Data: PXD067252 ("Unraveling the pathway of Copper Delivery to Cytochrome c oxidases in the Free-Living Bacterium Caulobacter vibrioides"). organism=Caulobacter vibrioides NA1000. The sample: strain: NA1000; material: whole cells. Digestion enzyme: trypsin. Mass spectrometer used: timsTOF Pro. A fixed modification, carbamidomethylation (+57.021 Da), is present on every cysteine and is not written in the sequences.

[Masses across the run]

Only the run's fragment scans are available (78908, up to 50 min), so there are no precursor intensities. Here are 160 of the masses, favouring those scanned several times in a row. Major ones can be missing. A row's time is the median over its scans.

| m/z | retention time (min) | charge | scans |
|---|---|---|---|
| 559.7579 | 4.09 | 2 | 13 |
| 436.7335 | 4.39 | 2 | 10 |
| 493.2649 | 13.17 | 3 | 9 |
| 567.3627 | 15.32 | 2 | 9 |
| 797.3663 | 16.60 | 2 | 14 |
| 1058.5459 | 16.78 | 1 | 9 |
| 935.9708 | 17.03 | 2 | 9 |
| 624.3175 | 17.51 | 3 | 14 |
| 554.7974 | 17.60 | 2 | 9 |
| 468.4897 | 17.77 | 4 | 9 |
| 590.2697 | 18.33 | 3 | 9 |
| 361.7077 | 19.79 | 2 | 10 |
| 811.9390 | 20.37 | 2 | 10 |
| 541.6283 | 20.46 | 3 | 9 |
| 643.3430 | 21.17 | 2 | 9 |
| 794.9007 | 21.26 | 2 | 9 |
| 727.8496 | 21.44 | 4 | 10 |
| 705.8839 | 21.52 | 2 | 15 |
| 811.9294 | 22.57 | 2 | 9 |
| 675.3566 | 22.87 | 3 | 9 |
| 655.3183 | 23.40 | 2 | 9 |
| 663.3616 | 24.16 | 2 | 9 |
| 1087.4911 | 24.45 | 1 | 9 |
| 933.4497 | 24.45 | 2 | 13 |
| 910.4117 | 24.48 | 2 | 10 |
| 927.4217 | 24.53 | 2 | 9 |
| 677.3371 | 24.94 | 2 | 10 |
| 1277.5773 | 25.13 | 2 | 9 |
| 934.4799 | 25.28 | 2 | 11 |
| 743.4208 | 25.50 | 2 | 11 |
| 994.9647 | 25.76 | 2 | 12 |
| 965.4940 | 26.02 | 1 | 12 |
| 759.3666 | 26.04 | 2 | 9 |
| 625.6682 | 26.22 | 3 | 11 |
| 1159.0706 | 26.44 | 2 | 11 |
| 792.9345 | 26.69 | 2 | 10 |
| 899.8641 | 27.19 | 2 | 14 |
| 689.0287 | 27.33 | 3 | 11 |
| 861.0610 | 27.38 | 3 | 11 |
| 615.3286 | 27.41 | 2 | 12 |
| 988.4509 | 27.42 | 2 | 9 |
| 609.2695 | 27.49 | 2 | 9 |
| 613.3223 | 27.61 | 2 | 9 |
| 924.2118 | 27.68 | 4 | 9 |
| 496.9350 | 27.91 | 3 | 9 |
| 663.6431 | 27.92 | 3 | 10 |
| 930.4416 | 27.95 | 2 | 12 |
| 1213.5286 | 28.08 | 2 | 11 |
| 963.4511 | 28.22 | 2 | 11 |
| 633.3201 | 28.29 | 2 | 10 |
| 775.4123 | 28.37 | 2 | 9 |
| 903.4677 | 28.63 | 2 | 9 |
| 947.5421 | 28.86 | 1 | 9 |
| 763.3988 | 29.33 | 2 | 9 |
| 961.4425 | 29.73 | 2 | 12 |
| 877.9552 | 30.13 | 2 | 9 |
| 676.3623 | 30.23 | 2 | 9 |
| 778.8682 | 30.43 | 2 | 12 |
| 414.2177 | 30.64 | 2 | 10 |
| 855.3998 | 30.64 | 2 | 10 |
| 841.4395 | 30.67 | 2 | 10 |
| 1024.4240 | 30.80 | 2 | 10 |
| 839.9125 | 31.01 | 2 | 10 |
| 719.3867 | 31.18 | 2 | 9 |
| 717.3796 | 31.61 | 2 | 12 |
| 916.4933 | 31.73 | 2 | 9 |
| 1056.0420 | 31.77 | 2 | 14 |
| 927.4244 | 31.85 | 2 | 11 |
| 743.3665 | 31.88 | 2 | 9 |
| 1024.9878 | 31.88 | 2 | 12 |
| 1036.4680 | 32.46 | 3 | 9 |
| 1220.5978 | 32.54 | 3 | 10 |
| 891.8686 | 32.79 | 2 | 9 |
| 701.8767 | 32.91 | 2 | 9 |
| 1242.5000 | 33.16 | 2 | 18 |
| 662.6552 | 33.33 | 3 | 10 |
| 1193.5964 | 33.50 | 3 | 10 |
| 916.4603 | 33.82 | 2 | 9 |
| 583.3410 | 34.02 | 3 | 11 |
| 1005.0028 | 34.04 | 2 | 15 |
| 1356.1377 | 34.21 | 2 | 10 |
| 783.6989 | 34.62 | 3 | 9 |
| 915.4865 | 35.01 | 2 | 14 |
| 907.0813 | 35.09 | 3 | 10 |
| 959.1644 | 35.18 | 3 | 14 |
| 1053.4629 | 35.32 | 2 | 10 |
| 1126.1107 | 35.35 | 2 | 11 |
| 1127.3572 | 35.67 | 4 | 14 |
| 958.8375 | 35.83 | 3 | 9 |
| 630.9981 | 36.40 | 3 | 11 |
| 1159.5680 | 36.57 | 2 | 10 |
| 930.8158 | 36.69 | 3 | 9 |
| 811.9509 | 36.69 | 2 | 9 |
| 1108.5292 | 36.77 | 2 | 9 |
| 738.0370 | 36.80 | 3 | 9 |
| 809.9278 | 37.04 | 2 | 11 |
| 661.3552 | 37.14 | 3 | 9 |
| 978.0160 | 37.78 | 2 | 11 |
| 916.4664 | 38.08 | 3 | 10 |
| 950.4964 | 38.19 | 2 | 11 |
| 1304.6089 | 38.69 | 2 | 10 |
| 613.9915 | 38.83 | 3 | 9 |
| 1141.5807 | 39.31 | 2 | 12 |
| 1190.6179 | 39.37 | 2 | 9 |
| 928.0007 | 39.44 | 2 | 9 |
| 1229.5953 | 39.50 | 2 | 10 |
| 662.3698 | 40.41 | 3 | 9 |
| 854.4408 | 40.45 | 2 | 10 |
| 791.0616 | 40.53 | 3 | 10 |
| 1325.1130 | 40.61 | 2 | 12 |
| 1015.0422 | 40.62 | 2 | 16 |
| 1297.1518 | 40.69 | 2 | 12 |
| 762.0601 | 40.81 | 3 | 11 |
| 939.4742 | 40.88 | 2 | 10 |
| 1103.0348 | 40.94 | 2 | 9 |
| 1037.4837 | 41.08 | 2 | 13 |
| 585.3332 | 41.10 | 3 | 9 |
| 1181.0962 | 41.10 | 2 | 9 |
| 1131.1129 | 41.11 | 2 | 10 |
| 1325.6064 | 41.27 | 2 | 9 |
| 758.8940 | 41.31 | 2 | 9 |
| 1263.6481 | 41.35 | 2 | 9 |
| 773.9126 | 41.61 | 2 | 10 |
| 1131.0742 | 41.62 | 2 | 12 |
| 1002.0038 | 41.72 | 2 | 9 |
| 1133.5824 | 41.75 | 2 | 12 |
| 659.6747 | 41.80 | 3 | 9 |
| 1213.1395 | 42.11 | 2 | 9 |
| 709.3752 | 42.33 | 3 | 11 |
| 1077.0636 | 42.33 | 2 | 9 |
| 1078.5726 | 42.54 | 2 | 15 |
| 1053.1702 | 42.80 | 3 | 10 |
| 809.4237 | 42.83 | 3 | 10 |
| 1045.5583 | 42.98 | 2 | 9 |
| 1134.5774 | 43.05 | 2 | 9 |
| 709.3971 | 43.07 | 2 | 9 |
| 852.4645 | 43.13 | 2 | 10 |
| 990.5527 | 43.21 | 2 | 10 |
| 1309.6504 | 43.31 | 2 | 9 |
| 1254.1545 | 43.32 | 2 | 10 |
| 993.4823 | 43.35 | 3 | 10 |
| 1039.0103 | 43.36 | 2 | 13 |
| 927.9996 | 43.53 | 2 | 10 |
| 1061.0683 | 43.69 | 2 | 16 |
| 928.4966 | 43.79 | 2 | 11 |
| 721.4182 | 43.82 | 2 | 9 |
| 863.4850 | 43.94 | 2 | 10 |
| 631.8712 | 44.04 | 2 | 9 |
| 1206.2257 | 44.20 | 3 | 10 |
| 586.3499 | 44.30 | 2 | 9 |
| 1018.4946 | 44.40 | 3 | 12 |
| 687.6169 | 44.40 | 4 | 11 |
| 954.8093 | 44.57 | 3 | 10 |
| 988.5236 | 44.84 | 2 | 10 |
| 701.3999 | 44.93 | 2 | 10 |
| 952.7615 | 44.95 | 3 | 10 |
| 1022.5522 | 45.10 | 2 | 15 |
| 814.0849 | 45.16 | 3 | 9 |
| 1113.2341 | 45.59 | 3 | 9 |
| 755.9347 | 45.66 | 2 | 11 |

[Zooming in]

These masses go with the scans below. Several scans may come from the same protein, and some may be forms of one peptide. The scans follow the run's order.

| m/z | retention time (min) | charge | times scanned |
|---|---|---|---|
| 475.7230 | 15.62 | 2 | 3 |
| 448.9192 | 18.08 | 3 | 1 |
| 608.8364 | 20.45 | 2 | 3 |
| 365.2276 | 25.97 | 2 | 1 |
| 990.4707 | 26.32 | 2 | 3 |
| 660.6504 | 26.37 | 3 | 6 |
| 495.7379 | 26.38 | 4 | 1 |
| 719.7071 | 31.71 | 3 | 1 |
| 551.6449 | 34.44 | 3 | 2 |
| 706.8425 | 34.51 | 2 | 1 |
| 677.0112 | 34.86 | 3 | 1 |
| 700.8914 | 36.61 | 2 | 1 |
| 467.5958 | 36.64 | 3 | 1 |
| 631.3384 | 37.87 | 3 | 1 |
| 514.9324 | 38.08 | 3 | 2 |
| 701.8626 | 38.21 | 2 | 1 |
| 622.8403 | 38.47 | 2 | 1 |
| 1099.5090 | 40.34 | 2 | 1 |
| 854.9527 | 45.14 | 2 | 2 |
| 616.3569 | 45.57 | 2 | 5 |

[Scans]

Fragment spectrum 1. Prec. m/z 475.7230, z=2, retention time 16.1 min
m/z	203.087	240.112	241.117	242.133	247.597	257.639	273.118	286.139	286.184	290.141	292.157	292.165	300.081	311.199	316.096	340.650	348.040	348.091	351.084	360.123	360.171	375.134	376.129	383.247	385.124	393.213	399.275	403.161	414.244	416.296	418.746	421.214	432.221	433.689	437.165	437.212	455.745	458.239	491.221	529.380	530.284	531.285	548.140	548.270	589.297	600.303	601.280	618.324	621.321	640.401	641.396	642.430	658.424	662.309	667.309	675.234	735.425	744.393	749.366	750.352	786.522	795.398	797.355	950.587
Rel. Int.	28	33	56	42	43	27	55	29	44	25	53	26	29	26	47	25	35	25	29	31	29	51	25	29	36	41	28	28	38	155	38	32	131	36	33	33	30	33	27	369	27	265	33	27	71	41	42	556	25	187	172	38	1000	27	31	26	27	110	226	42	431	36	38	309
Rank 1: SNMSVAADR
Posterior probability: 0.98
From: ASC-1 homology domain protein (CCNA_00804, A0A0H3C5L6)
Annotated peaks: y5-17^2+ = 257.639, y2-17 = 273.118, y2 = 290.141, b3-17 = 316.096, y4 = 432.221, y5 = 531.285, y6-18 = 600.303, y6 = 618.324, y7 = 749.366

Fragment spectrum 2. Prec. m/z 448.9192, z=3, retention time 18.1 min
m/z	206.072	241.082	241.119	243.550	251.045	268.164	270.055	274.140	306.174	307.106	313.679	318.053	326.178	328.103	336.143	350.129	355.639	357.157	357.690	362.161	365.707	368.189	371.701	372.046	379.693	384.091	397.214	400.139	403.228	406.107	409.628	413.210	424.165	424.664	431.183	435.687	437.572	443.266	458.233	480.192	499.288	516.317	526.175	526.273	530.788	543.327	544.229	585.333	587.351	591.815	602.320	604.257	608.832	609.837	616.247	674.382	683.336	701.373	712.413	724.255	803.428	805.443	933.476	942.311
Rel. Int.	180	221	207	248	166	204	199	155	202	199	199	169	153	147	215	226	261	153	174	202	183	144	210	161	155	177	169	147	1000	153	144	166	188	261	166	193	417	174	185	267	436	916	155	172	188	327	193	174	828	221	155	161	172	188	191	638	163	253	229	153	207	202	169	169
Rank 1: KGVKEESALEVR
Posterior probability: 0.99
From: GT1/WbuB-like N-acetyl-L-fucosamine transferase (CCNA_03998, A0A0H3IZA3)
Annotated peaks: b3-17 = 268.164, y3 = 403.228, y8-17^2+ = 458.233, y4-17 = 499.288, y4 = 516.317, y9^2+ = 530.788, y5 = 587.351, y11^2+ = 608.832, y6 = 674.382, y7 = 803.428

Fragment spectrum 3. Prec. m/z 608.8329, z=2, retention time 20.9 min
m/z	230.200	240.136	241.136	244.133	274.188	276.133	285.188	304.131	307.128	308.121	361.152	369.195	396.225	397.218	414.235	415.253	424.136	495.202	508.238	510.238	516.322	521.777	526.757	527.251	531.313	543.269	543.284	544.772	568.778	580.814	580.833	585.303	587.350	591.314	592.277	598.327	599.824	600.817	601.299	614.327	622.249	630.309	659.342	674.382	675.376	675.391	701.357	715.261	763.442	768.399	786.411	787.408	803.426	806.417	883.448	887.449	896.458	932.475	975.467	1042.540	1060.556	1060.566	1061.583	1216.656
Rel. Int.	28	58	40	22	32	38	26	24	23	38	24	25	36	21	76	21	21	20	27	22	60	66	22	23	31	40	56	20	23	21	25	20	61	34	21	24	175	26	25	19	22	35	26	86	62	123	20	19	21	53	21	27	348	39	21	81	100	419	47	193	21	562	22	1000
Relative to scan 2, this peptide measures about 128.08 Da lighter. The peaks in common include scan 2's y4, y5, y6 and y7.
Rank 1: GVKEESALEVR
Posterior probability: 0.99
From: GT1/WbuB-like N-acetyl-L-fucosamine transferase (CCNA_03998, A0A0H3IZA3)
Annotated peaks: y2 = 274.188, b3 = 285.188, b4-18 = 396.225, b4 = 414.235, y4 = 516.322, b10^2+ = 521.777, b5 = 543.284, y5 = 587.350, parent-18^2+ = 599.824, b6 = 630.309, y6 = 674.382, b7 = 701.357, y7-17 = 786.411, y7 = 803.426, y8 = 932.475, b10 = 1042.540, y9 = 1060.566, parent = 1216.656

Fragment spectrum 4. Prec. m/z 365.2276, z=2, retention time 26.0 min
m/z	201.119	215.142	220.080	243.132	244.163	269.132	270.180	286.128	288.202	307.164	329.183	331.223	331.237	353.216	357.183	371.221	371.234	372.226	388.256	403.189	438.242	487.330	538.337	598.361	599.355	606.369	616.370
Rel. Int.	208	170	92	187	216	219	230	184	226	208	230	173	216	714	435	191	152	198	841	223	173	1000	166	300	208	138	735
Rank 1: LEVGLAK
Posterior probability: 0.95
From: SsrA-binding protein (smpB, B8H482)
Annotated peaks: a2 = 215.142, b2 = 243.132, y5^2+ = 244.163, VGL internal = 270.180, y3 = 331.237, y4-17 = 371.234, y4 = 388.256, y5 = 487.330, y6-18 = 598.361, y6 = 616.370

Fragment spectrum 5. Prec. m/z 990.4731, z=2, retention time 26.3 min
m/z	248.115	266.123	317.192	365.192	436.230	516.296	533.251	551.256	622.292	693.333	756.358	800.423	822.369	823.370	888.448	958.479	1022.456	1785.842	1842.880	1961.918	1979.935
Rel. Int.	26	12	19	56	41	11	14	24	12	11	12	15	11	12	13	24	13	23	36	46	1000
Rank 1: HGAVADAAEAEASFHAQAAR
Posterior probability: 0.99
From: ASC-1 homology domain protein (CCNA_00804, A0A0H3C5L6)
Annotated peaks: b3-18 = 248.115, b3 = 266.123, y3 = 317.192, b4 = 365.192, b5 = 436.230, y5 = 516.296, b6-18 = 533.251, b6 = 551.256, b7 = 622.292, b8 = 693.333, y7 = 800.423, b9 = 822.369, b17-18^2+ = 823.370, y9 = 958.479, b11 = 1022.456, y18 = 1785.842, y19 = 1842.880, parent = 1979.935

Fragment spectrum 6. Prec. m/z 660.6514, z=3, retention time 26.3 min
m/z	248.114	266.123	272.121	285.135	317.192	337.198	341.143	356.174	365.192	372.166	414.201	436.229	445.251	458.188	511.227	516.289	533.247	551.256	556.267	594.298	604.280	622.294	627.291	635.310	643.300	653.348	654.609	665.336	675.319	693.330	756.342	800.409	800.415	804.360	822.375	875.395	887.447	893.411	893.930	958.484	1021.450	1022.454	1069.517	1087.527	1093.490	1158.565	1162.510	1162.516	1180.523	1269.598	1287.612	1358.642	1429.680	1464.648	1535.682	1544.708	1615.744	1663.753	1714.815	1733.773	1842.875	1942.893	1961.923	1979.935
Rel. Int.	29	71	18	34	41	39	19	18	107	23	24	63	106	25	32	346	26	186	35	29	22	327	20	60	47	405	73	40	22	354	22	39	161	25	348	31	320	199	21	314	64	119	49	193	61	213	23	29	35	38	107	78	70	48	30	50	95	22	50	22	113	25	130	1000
The same neutral mass as scan 5, at another charge and at about the same time. The peaks in common include that scan's b8, b9, b11, y3, y5, y7, y9 and y19.
Rank 1: HGAVADAAEAEASFHAQAAR
Posterior probability: 0.99
From: ASC-1 homology domain protein (CCNA_00804, A0A0H3C5L6)
Annotated peaks: b3-18 = 248.114, b3 = 266.123, FH internal = 285.135, y3 = 317.192, a4 = 337.198, FHA internal = 356.174, b4 = 365.192, SFH internal = 372.166, b5 = 436.229, y4 = 445.251, y5 = 516.289, b6-18 = 533.247, b6 = 551.256, a7 = 594.298, b7-18 = 604.280, b7 = 622.294, y6 = 653.348, a8 = 665.336, b8-18 = 675.319, b8 = 693.330, y7 = 800.415, b9-18 = 804.360, b9 = 822.375, b10-18 = 875.395, y8 = 887.447, b10 = 893.411, y9 = 958.484, b11 = 1022.454, y10-18 = 1069.517, y10 = 1087.527, b12 = 1093.490, y11 = 1158.565, b13-18 = 1162.510, b13 = 1180.523, y12-18 = 1269.598, y12 = 1287.612, y13 = 1358.642, y14 = 1429.680, b15 = 1464.648, b16 = 1535.682, y15 = 1544.708, y16 = 1615.744, b17 = 1663.753, y17 = 1714.815, y19 = 1842.875, parent = 1979.935

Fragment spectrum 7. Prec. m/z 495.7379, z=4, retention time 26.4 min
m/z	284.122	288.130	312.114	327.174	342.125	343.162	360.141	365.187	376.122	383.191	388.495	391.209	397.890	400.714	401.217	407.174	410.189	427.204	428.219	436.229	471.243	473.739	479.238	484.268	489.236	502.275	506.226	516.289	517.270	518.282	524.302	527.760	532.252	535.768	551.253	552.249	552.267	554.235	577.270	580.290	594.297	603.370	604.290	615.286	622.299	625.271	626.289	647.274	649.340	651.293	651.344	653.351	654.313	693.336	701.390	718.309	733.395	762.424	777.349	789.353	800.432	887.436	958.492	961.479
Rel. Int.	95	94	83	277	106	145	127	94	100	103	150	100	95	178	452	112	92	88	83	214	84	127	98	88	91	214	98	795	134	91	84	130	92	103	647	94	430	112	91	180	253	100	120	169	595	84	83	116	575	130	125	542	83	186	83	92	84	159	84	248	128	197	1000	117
The same neutral mass as scan 5, in a different charge state and at about the same time. The peaks in common include scan 5's b4, b5, b6, b7, b8, y5, y7 and y9.
Rank 1: HGAVADAAEAEASFHAQAAR
Posterior probability: 0.99
From: ASC-1 homology domain protein (CCNA_00804, A0A0H3C5L6)
Annotated peaks: y6^2+ = 327.174, b4 = 365.187, y7^2+ = 400.714, y4-17 = 428.219, b5 = 436.229, y5 = 516.289, b6 = 551.253, a7 = 594.297, b7-18 = 604.290, b7 = 622.299, y6 = 653.351, b8 = 693.336, y7 = 800.432, y8 = 887.436, y9 = 958.492
Apparently also in the isolation window: NDLFQGAAR [z=2] - b3 = 343.162, y5 = 502.275, y6 = 649.340, y7 = 762.424

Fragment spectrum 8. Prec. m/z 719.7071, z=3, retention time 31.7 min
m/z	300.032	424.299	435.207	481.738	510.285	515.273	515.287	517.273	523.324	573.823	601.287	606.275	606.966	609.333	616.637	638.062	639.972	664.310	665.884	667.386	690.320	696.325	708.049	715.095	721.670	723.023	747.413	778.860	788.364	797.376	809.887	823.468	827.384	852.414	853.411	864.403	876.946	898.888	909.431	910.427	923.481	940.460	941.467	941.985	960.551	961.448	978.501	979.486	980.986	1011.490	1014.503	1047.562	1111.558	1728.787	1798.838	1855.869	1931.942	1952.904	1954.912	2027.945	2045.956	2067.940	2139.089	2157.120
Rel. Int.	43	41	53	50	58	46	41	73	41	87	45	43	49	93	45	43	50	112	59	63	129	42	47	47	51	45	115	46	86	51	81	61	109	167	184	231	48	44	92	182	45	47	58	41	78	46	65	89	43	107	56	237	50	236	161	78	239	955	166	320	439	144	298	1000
Rank 1: KALNIPADHSVALYSGNMAGK
Posterior probability: 0.90
From: GT1/WbuB-like N-acetyl-L-fucosamine transferase (CCNA_03998, A0A0H3IZA3)
Annotated peaks: b10-18^2+ = 515.273, b5-17 = 523.324, b11^2+ = 573.823, b12^2+ = 609.333, y7 = 664.310, b13^2+ = 665.884, b14^2+ = 747.413, b8 = 823.468, y8 = 827.384, y9 = 940.460, b18^2+ = 941.985, y19^2+ = 979.486, y10 = 1011.490, b10 = 1047.562, parent = 2157.120

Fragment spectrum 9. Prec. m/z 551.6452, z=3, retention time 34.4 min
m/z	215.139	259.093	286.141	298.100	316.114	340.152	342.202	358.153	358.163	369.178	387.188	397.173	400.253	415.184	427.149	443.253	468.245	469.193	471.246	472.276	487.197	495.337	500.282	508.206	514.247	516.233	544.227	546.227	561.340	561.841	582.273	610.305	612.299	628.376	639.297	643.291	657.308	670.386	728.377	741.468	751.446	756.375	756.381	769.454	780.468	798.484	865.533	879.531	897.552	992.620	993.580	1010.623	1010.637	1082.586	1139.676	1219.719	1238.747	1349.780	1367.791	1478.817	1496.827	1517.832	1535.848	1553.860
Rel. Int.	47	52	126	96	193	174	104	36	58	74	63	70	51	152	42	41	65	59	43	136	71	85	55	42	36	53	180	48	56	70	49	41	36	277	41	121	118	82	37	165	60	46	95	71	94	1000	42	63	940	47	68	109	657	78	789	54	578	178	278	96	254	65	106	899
Rank 1: unassigned
Seems to contain ions of: VGEEVEIVGIRPVQK [z=3] - b3 = 286.141, b4 = 415.184, b5 = 514.247, b6 = 643.291, b7 = 756.375

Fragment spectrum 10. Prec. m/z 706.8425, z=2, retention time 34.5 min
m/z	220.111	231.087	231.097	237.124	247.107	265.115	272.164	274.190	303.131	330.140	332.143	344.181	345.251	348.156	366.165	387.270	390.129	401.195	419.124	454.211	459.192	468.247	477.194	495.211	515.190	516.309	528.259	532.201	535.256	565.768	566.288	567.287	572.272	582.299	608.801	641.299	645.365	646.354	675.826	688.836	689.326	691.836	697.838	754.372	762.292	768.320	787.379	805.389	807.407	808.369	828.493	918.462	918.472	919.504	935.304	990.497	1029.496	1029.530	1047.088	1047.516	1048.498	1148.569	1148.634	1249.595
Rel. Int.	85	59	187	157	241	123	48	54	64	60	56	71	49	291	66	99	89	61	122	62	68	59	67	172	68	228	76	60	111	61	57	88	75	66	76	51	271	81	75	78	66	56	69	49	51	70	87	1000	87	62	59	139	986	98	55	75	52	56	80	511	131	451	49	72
Rank 1: YTTELCEELVR
Posterior probability: 0.99
From: GT1/WbuB-like N-acetyl-L-fucosamine transferase (CCNA_03998, A0A0H3IZA3)
Annotated peaks: TE internal = 231.097, a2 = 237.124, b2-18 = 247.107, b2 = 265.115, y2 = 274.190, TTE internal = 332.143, TEL internal = 344.181, b3-18 = 348.156, b3 = 366.165, y3 = 387.270, CEE internal = 419.124, b4-18 = 477.194, b4 = 495.211, y4 = 516.309, y9-18^2+ = 565.768, y5 = 645.365, parent-18^2+ = 697.838, b6 = 768.320, y6-18 = 787.379, y6 = 805.389, y7 = 918.472, y8-18 = 1029.496, y8 = 1047.516, y9 = 1148.569, y10 = 1249.595

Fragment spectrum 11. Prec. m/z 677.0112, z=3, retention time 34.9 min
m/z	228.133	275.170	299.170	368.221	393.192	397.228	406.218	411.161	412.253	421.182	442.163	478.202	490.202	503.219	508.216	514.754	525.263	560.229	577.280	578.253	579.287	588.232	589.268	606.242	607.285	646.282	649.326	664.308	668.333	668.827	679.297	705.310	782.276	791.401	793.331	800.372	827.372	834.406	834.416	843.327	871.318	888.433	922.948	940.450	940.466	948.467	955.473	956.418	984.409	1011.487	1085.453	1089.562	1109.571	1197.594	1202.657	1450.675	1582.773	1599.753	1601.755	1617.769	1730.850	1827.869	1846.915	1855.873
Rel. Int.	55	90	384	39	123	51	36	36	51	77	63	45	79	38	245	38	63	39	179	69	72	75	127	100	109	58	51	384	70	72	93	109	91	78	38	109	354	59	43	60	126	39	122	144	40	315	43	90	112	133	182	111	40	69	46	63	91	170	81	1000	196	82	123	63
Against scan 8, this peptide measures about 128.09 Da lighter. Shared peaks include scan 8's y7, y8, y9 and y10.
Rank 1: ALNIPADHSVALYSGNMAGK
Posterior probability: 0.99
From: GT1/WbuB-like N-acetyl-L-fucosamine transferase (CCNA_03998, A0A0H3IZA3)
Annotated peaks: LN internal = 228.133, y3 = 275.170, b3 = 299.170, y4 = 406.218, ADHS internal = 411.161, b4 = 412.253, PADH internal = 421.182, y5-17 = 503.219, PADHS internal = 508.216, y6 = 577.280, PADHSV internal = 607.285, y7 = 664.308, y16-18^2+ = 800.372, y8 = 827.372, y18^2+ = 922.948, y9 = 940.450, y10 = 1011.487, b11 = 1089.562, y12 = 1197.594, b12 = 1202.657, y16-18 = 1599.753, y16 = 1617.769, y17 = 1730.850, y18-17 = 1827.869

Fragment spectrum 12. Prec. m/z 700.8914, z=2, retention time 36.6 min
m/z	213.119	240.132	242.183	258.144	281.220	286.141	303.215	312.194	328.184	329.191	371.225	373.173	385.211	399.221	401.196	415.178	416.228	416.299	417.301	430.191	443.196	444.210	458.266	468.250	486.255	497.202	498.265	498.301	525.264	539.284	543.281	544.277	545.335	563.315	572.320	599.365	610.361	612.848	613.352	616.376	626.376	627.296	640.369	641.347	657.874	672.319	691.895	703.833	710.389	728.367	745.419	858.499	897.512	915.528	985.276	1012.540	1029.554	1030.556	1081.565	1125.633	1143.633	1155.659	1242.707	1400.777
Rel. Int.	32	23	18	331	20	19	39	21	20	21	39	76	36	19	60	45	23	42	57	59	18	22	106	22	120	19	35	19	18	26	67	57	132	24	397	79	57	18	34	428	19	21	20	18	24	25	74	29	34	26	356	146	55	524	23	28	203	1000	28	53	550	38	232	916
Rank 1: SAVIDGLEAELKR
Posterior probability: 0.99
From: GT1/WbuB-like N-acetyl-L-fucosamine transferase (CCNA_03998, A0A0H3IZA3)
Annotated peaks: b3-18 = 240.132, b3 = 258.144, IDG internal = 286.141, y2 = 303.215, VID internal = 328.184, b4 = 371.225, AVID internal = 399.221, DGLE internal = 415.178, y3 = 416.299, y8^2+ = 458.266, b5-18 = 468.250, b5 = 486.255, b6-18 = 525.264, b6 = 543.281, y4 = 545.335, y10-18^2+ = 563.315, y10^2+ = 572.320, y11-18^2+ = 612.848, y11-17^2+ = 613.352, y5 = 616.376, parent-18^2+ = 691.895, y6 = 745.419, y7 = 858.499, y8-18 = 897.512, y8 = 915.528, y9-18 = 1012.540, y9 = 1030.556, y10-18 = 1125.633, y10 = 1143.633, y11 = 1242.707, parent = 1400.777

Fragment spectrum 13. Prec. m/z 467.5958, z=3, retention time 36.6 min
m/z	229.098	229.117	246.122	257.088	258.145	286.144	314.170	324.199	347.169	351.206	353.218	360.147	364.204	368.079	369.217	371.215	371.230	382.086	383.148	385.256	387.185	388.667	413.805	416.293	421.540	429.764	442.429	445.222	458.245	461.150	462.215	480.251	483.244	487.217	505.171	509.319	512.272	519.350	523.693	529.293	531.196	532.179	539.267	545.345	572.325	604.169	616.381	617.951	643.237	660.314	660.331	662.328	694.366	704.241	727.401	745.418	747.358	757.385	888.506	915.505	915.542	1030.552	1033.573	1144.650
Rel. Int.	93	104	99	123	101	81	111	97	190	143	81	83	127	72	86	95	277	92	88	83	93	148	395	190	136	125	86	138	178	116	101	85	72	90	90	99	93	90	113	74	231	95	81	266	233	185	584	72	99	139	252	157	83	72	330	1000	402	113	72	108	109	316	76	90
The same neutral mass as scan 12, at another charge and at about the same time. Recurring here: that scan's b4, y3, y4, y5, y6, y8, y9 and y10^2+.
Rank 1: SAVIDGLEAELKR
Posterior probability: 0.99
From: GT1/WbuB-like N-acetyl-L-fucosamine transferase (CCNA_03998, A0A0H3IZA3)
Annotated peaks: b3 = 258.145, LEA internal = 314.170, b4-18 = 353.218, y6-18^2+ = 364.204, b4 = 371.230, y3 = 416.293, y7^2+ = 429.764, y4 = 545.345, y10^2+ = 572.325, y5 = 616.381, y6-18 = 727.401, y6 = 745.418, y8 = 915.542, y9 = 1030.552

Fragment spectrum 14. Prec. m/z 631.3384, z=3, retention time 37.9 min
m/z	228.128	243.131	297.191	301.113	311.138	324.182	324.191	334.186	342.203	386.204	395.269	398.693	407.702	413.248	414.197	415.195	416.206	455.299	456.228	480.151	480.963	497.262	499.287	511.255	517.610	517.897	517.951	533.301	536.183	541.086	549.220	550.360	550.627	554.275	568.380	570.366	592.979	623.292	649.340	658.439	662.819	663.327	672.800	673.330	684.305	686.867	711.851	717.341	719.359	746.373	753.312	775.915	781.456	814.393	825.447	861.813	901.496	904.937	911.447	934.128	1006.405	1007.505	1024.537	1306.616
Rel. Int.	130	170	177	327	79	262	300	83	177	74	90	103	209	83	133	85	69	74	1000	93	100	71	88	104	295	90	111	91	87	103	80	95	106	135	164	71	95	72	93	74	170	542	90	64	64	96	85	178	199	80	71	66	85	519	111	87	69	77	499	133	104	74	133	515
Rank 1: EIVLINADIPPYGHANR
Posterior probability: 0.99
From: SsrA-binding protein (smpB, B8H482)
Annotated peaks: b2 = 243.131, NAD internal = 301.113, b3-18 = 324.191, b3 = 342.203, y7^2+ = 407.702, INAD internal = 414.197, PPYG internal = 415.195, y8^2+ = 456.228, y4 = 497.262, y14^3+ = 517.610, b5-18 = 550.360, y15^3+ = 550.627, y5 = 554.275, b5 = 568.380, PPYGHA internal = 623.292, y12^2+ = 662.819, y6 = 717.341, y13^2+ = 719.359, y14^2+ = 775.915, y7 = 814.393, y15^2+ = 825.447, y8 = 911.447, y9-17 = 1007.505, y9 = 1024.537, y12-18 = 1306.616

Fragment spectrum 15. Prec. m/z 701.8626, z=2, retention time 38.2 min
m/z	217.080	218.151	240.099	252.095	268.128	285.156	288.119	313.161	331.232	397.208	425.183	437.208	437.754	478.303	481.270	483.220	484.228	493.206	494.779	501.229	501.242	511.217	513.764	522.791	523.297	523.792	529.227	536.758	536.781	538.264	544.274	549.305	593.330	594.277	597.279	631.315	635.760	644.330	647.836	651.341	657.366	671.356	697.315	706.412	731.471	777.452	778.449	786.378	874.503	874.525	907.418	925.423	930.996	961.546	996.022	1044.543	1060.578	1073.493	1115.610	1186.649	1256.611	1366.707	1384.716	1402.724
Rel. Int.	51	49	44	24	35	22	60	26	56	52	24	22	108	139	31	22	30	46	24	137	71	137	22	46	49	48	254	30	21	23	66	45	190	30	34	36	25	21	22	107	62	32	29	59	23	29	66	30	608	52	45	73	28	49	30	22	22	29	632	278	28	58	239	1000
Rank 1: TDAAT[Dehydrated]SPALDFIAK
Posterior probability: 0.90
From: Glutaredoxin (CCNA_02591, A0A0H3CA63)
Annotated peaks: b2 = 217.080, y2 = 218.151, T[Dehydrated]SP internal = 268.128, b3 = 288.119, y3 = 331.232, PALD internal = 397.208, y8^2+ = 437.754, y4 = 478.303, y9^2+ = 481.270, a6 = 501.229, b6-18 = 511.217, y10^2+ = 522.791, y10^2+ isotope = 523.297, b6 = 529.227, PALDF internal = 544.274, y11-18^2+ = 549.305, y5 = 593.330, y13^2+ = 651.341, PALDFI internal = 657.366, b8 = 697.315, y6 = 706.412, y7 = 777.452, y8 = 874.503, b10-18 = 907.418, b10 = 925.423, y9 = 961.546, y11 = 1115.610, y12 = 1186.649, b13 = 1256.611, parent = 1402.724

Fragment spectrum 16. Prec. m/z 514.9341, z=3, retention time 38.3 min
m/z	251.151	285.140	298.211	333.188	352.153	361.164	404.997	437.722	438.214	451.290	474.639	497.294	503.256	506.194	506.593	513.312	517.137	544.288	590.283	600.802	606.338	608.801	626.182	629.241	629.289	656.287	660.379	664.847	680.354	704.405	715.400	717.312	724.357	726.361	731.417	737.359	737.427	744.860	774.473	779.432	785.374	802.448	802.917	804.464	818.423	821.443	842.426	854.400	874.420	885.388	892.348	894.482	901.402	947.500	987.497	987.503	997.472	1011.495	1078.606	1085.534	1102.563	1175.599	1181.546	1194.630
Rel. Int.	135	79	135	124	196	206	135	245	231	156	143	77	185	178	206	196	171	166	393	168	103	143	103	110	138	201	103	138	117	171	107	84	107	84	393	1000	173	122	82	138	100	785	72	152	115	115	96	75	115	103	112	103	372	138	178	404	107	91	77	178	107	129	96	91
Rank 1: DVIEVLHFSGAEAR
Posterior probability: 0.90
From: Cell division protein FtsX (ftsX, A0A0H3C8Q6)
Annotated peaks: y5 = 503.256, y6 = 590.283, y12^2+ = 664.847, y7 = 737.359, y8 = 874.420, y9 = 987.503

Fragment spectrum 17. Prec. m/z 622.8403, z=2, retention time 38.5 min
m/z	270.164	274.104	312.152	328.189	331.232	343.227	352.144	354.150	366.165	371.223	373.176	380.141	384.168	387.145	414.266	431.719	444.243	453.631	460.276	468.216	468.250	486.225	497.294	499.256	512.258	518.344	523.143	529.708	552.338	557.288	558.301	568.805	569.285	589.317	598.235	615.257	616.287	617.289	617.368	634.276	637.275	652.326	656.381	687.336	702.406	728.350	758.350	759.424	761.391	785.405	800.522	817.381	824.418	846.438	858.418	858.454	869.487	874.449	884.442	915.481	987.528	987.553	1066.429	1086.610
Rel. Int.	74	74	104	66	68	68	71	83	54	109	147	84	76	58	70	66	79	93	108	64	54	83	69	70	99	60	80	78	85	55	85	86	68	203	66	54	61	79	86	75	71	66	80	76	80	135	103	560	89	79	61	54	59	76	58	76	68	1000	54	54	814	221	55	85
Against scan 13, this peptide measures about 156.10 Da lighter. The peaks in common include scan 13's b4. Shifted by that mass: scan 13's y5 to 460.276 (y4 here), y6 to 589.317 (y5 here), y9 to 874.449 (y8 here).
Rank 1: SAVIDGLEAELK
Posterior probability: 0.99
From: GT1/WbuB-like N-acetyl-L-fucosamine transferase (CCNA_03998, A0A0H3IZA3)
Annotated peaks: VID internal = 328.189, b4 = 371.223, y4 = 460.276, b5-18 = 468.250, y5 = 589.317, y6 = 702.406, y7 = 759.424, b8 = 785.405, y8 = 874.449, y9 = 987.528, y10 = 1086.610

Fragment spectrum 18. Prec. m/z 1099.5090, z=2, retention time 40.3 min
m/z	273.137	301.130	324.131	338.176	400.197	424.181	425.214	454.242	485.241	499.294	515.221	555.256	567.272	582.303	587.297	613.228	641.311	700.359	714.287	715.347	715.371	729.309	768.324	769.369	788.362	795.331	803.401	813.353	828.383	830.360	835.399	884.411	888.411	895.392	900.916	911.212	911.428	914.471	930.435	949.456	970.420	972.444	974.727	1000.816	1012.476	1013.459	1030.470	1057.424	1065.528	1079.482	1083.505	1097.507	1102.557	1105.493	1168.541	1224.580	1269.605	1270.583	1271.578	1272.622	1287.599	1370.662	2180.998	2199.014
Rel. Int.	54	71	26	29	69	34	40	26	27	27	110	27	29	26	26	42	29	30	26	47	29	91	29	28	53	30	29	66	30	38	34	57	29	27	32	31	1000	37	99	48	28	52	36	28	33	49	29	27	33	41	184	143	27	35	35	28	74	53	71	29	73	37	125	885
Rank 1: NWVDVDTVTAWPSSNTSYR
Posterior probability: 0.99
From: GT1/WbuB-like N-acetyl-L-fucosamine transferase (CCNA_03998, A0A0H3IZA3)
Annotated peaks: a2 = 273.137, b2 = 301.130, y2 = 338.176, b3 = 400.197, y3 = 425.214, b4 = 515.221, b6 = 729.309, b7-17 = 813.353, b7 = 830.360, y8 = 911.428, y17^2+ = 949.456, b9-18 = 1012.476, b9-17 = 1013.459, b9 = 1030.470, y9-18 = 1079.482, b10-18 = 1083.505, y9 = 1097.507, y10 = 1168.541, y11 = 1269.605, b11-17 = 1270.583, b11-17 isotope = 1271.578, b11 = 1287.599

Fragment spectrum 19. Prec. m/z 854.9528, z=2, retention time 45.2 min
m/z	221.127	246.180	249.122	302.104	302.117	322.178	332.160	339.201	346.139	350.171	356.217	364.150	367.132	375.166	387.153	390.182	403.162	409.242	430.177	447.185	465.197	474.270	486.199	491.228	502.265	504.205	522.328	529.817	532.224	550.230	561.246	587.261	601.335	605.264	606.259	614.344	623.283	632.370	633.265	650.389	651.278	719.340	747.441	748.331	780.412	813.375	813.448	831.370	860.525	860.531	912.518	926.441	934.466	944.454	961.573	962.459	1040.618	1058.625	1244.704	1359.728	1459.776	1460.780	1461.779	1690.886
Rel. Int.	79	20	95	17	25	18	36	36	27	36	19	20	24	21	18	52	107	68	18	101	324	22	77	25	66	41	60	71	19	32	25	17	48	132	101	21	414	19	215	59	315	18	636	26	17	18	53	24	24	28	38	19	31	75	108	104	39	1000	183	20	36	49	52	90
Rank 1: TFTDWPTIPQLYVK
Posterior probability: 0.99
From: Glutaredoxin (CCNA_02591, A0A0H3CA63)
Annotated peaks: a2 = 221.127, y2 = 246.180, b2 = 249.122, a3 = 322.178, b3-18 = 332.160, IPQ internal = 339.201, FTD-18 internal = 346.139, b3 = 350.171, FTD internal = 364.150, TDW internal = 403.162, y3 = 409.242, b4-18 = 447.185, b4 = 465.197, PQLY internal = 502.265, y4 = 522.328, y9^2+ = 529.817, FTDW internal = 550.230, PQLYV internal = 601.335, y10-17^2+ = 614.344, a5 = 623.283, b5-18 = 633.265, y5 = 650.389, b5 = 651.278, y6 = 747.441, b6 = 748.331, b7-18 = 831.370, y7 = 860.525, a8 = 934.466, b8-18 = 944.454, y8 = 961.573, b8 = 962.459, y9-18 = 1040.618, y9 = 1058.625, y10 = 1244.704, y11 = 1359.728, y12 = 1460.780, y12 isotope = 1461.779

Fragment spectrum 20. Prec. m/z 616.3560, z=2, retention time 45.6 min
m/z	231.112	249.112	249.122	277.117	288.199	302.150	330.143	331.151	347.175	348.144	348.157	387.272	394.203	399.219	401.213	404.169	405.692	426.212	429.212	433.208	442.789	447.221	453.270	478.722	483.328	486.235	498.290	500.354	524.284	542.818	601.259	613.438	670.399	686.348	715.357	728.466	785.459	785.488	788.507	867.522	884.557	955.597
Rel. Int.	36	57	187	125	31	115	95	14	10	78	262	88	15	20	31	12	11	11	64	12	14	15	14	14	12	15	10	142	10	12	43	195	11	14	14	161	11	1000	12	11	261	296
Rank 1: EFAVGDILVLR
Posterior probability: 0.99
From: ASC-1 homology domain protein (CCNA_00804, A0A0H3C5L6)
Annotated peaks: a2 = 249.122, b2 = 277.117, y2 = 288.199, b3-18 = 330.143, b3 = 348.157, y3 = 387.272, b4-18 = 429.212, y8^2+ = 442.789, b4 = 447.221, y4-17 = 483.328, b5-18 = 486.235, y4 = 500.354, b6-18 = 601.259, y5 = 613.438, y6 = 728.466, y7 = 785.488, y8-17 = 867.522, y8 = 884.557, y9 = 955.597

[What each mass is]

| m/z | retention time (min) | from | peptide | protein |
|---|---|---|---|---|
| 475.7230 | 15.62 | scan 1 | SNMSVAADR | ASC-1 homology domain protein (A0A0H3C5L6) |
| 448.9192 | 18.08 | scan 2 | KGVKEESALEVR | GT1/WbuB-like N-acetyl-L-fucosamine transferase (A0A0H3IZA3) |
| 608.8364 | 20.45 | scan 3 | GVKEESALEVR | GT1/WbuB-like N-acetyl-L-fucosamine transferase (A0A0H3IZA3) |
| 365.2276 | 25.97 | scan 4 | LEVGLAK | smpB |
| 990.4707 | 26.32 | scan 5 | HGAVADAAEAEASFHAQAAR | ASC-1 homology domain protein (A0A0H3C5L6) |
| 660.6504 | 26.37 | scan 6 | HGAVADAAEAEASFHAQAAR | ASC-1 homology domain protein (A0A0H3C5L6) |
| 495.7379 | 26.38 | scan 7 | HGAVADAAEAEASFHAQAAR | ASC-1 homology domain protein (A0A0H3C5L6) |
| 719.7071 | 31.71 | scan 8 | KALNIPADHSVALYSGNMAGK | GT1/WbuB-like N-acetyl-L-fucosamine transferase (A0A0H3IZA3) |
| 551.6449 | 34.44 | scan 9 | unlabelled | - |
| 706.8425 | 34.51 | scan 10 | YTTELCEELVR | GT1/WbuB-like N-acetyl-L-fucosamine transferase (A0A0H3IZA3) |
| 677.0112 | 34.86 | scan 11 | ALNIPADHSVALYSGNMAGK | GT1/WbuB-like N-acetyl-L-fucosamine transferase (A0A0H3IZA3) |
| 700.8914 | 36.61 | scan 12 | SAVIDGLEAELKR | GT1/WbuB-like N-acetyl-L-fucosamine transferase (A0A0H3IZA3) |
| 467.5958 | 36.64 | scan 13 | SAVIDGLEAELKR | GT1/WbuB-like N-acetyl-L-fucosamine transferase (A0A0H3IZA3) |
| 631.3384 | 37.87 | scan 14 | EIVLINADIPPYGHANR | smpB |
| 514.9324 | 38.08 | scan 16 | DVIEVLHFSGAEAR | ftsX |
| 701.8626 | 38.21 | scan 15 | TDAAT[Dehydrated]SPALDFIAK | Glutaredoxin (A0A0H3CA63) |
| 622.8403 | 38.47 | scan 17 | SAVIDGLEAELK | GT1/WbuB-like N-acetyl-L-fucosamine transferase (A0A0H3IZA3) |
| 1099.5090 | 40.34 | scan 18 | NWVDVDTVTAWPSSNTSYR | GT1/WbuB-like N-acetyl-L-fucosamine transferase (A0A0H3IZA3) |
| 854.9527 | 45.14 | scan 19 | TFTDWPTIPQLYVK | Glutaredoxin (A0A0H3CA63) |
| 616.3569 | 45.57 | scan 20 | EFAVGDILVLR | ASC-1 homology domain protein (A0A0H3C5L6) |

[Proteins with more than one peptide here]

- Scans 1, 5, 6, 7 and 20: 3 peptides of ASC-1 homology domain protein (CCNA_00804, A0A0H3C5L6). These scans cover residues 31-41 and 128-156 of its 161 residues.
- Scans 2, 3, 8, 10, 11, 12, 13, 17 and 18: 8 peptides of GT1/WbuB-like N-acetyl-L-fucosamine transferase (CCNA_03998, A0A0H3IZA3). These scans cover residues 34-44, 203-254 and 407-419 of its 422 residues.
- Scans 4 and 14: 2 peptides of SsrA-binding protein (smpB, B8H482). These scans cover residues 53-69 and 116-122 of its 152 residues.
- Scans 15 and 19: 2 peptides of Glutaredoxin (CCNA_02591, A0A0H3CA63). These scans cover residues 2-15 and 69-82 of its 113 residues.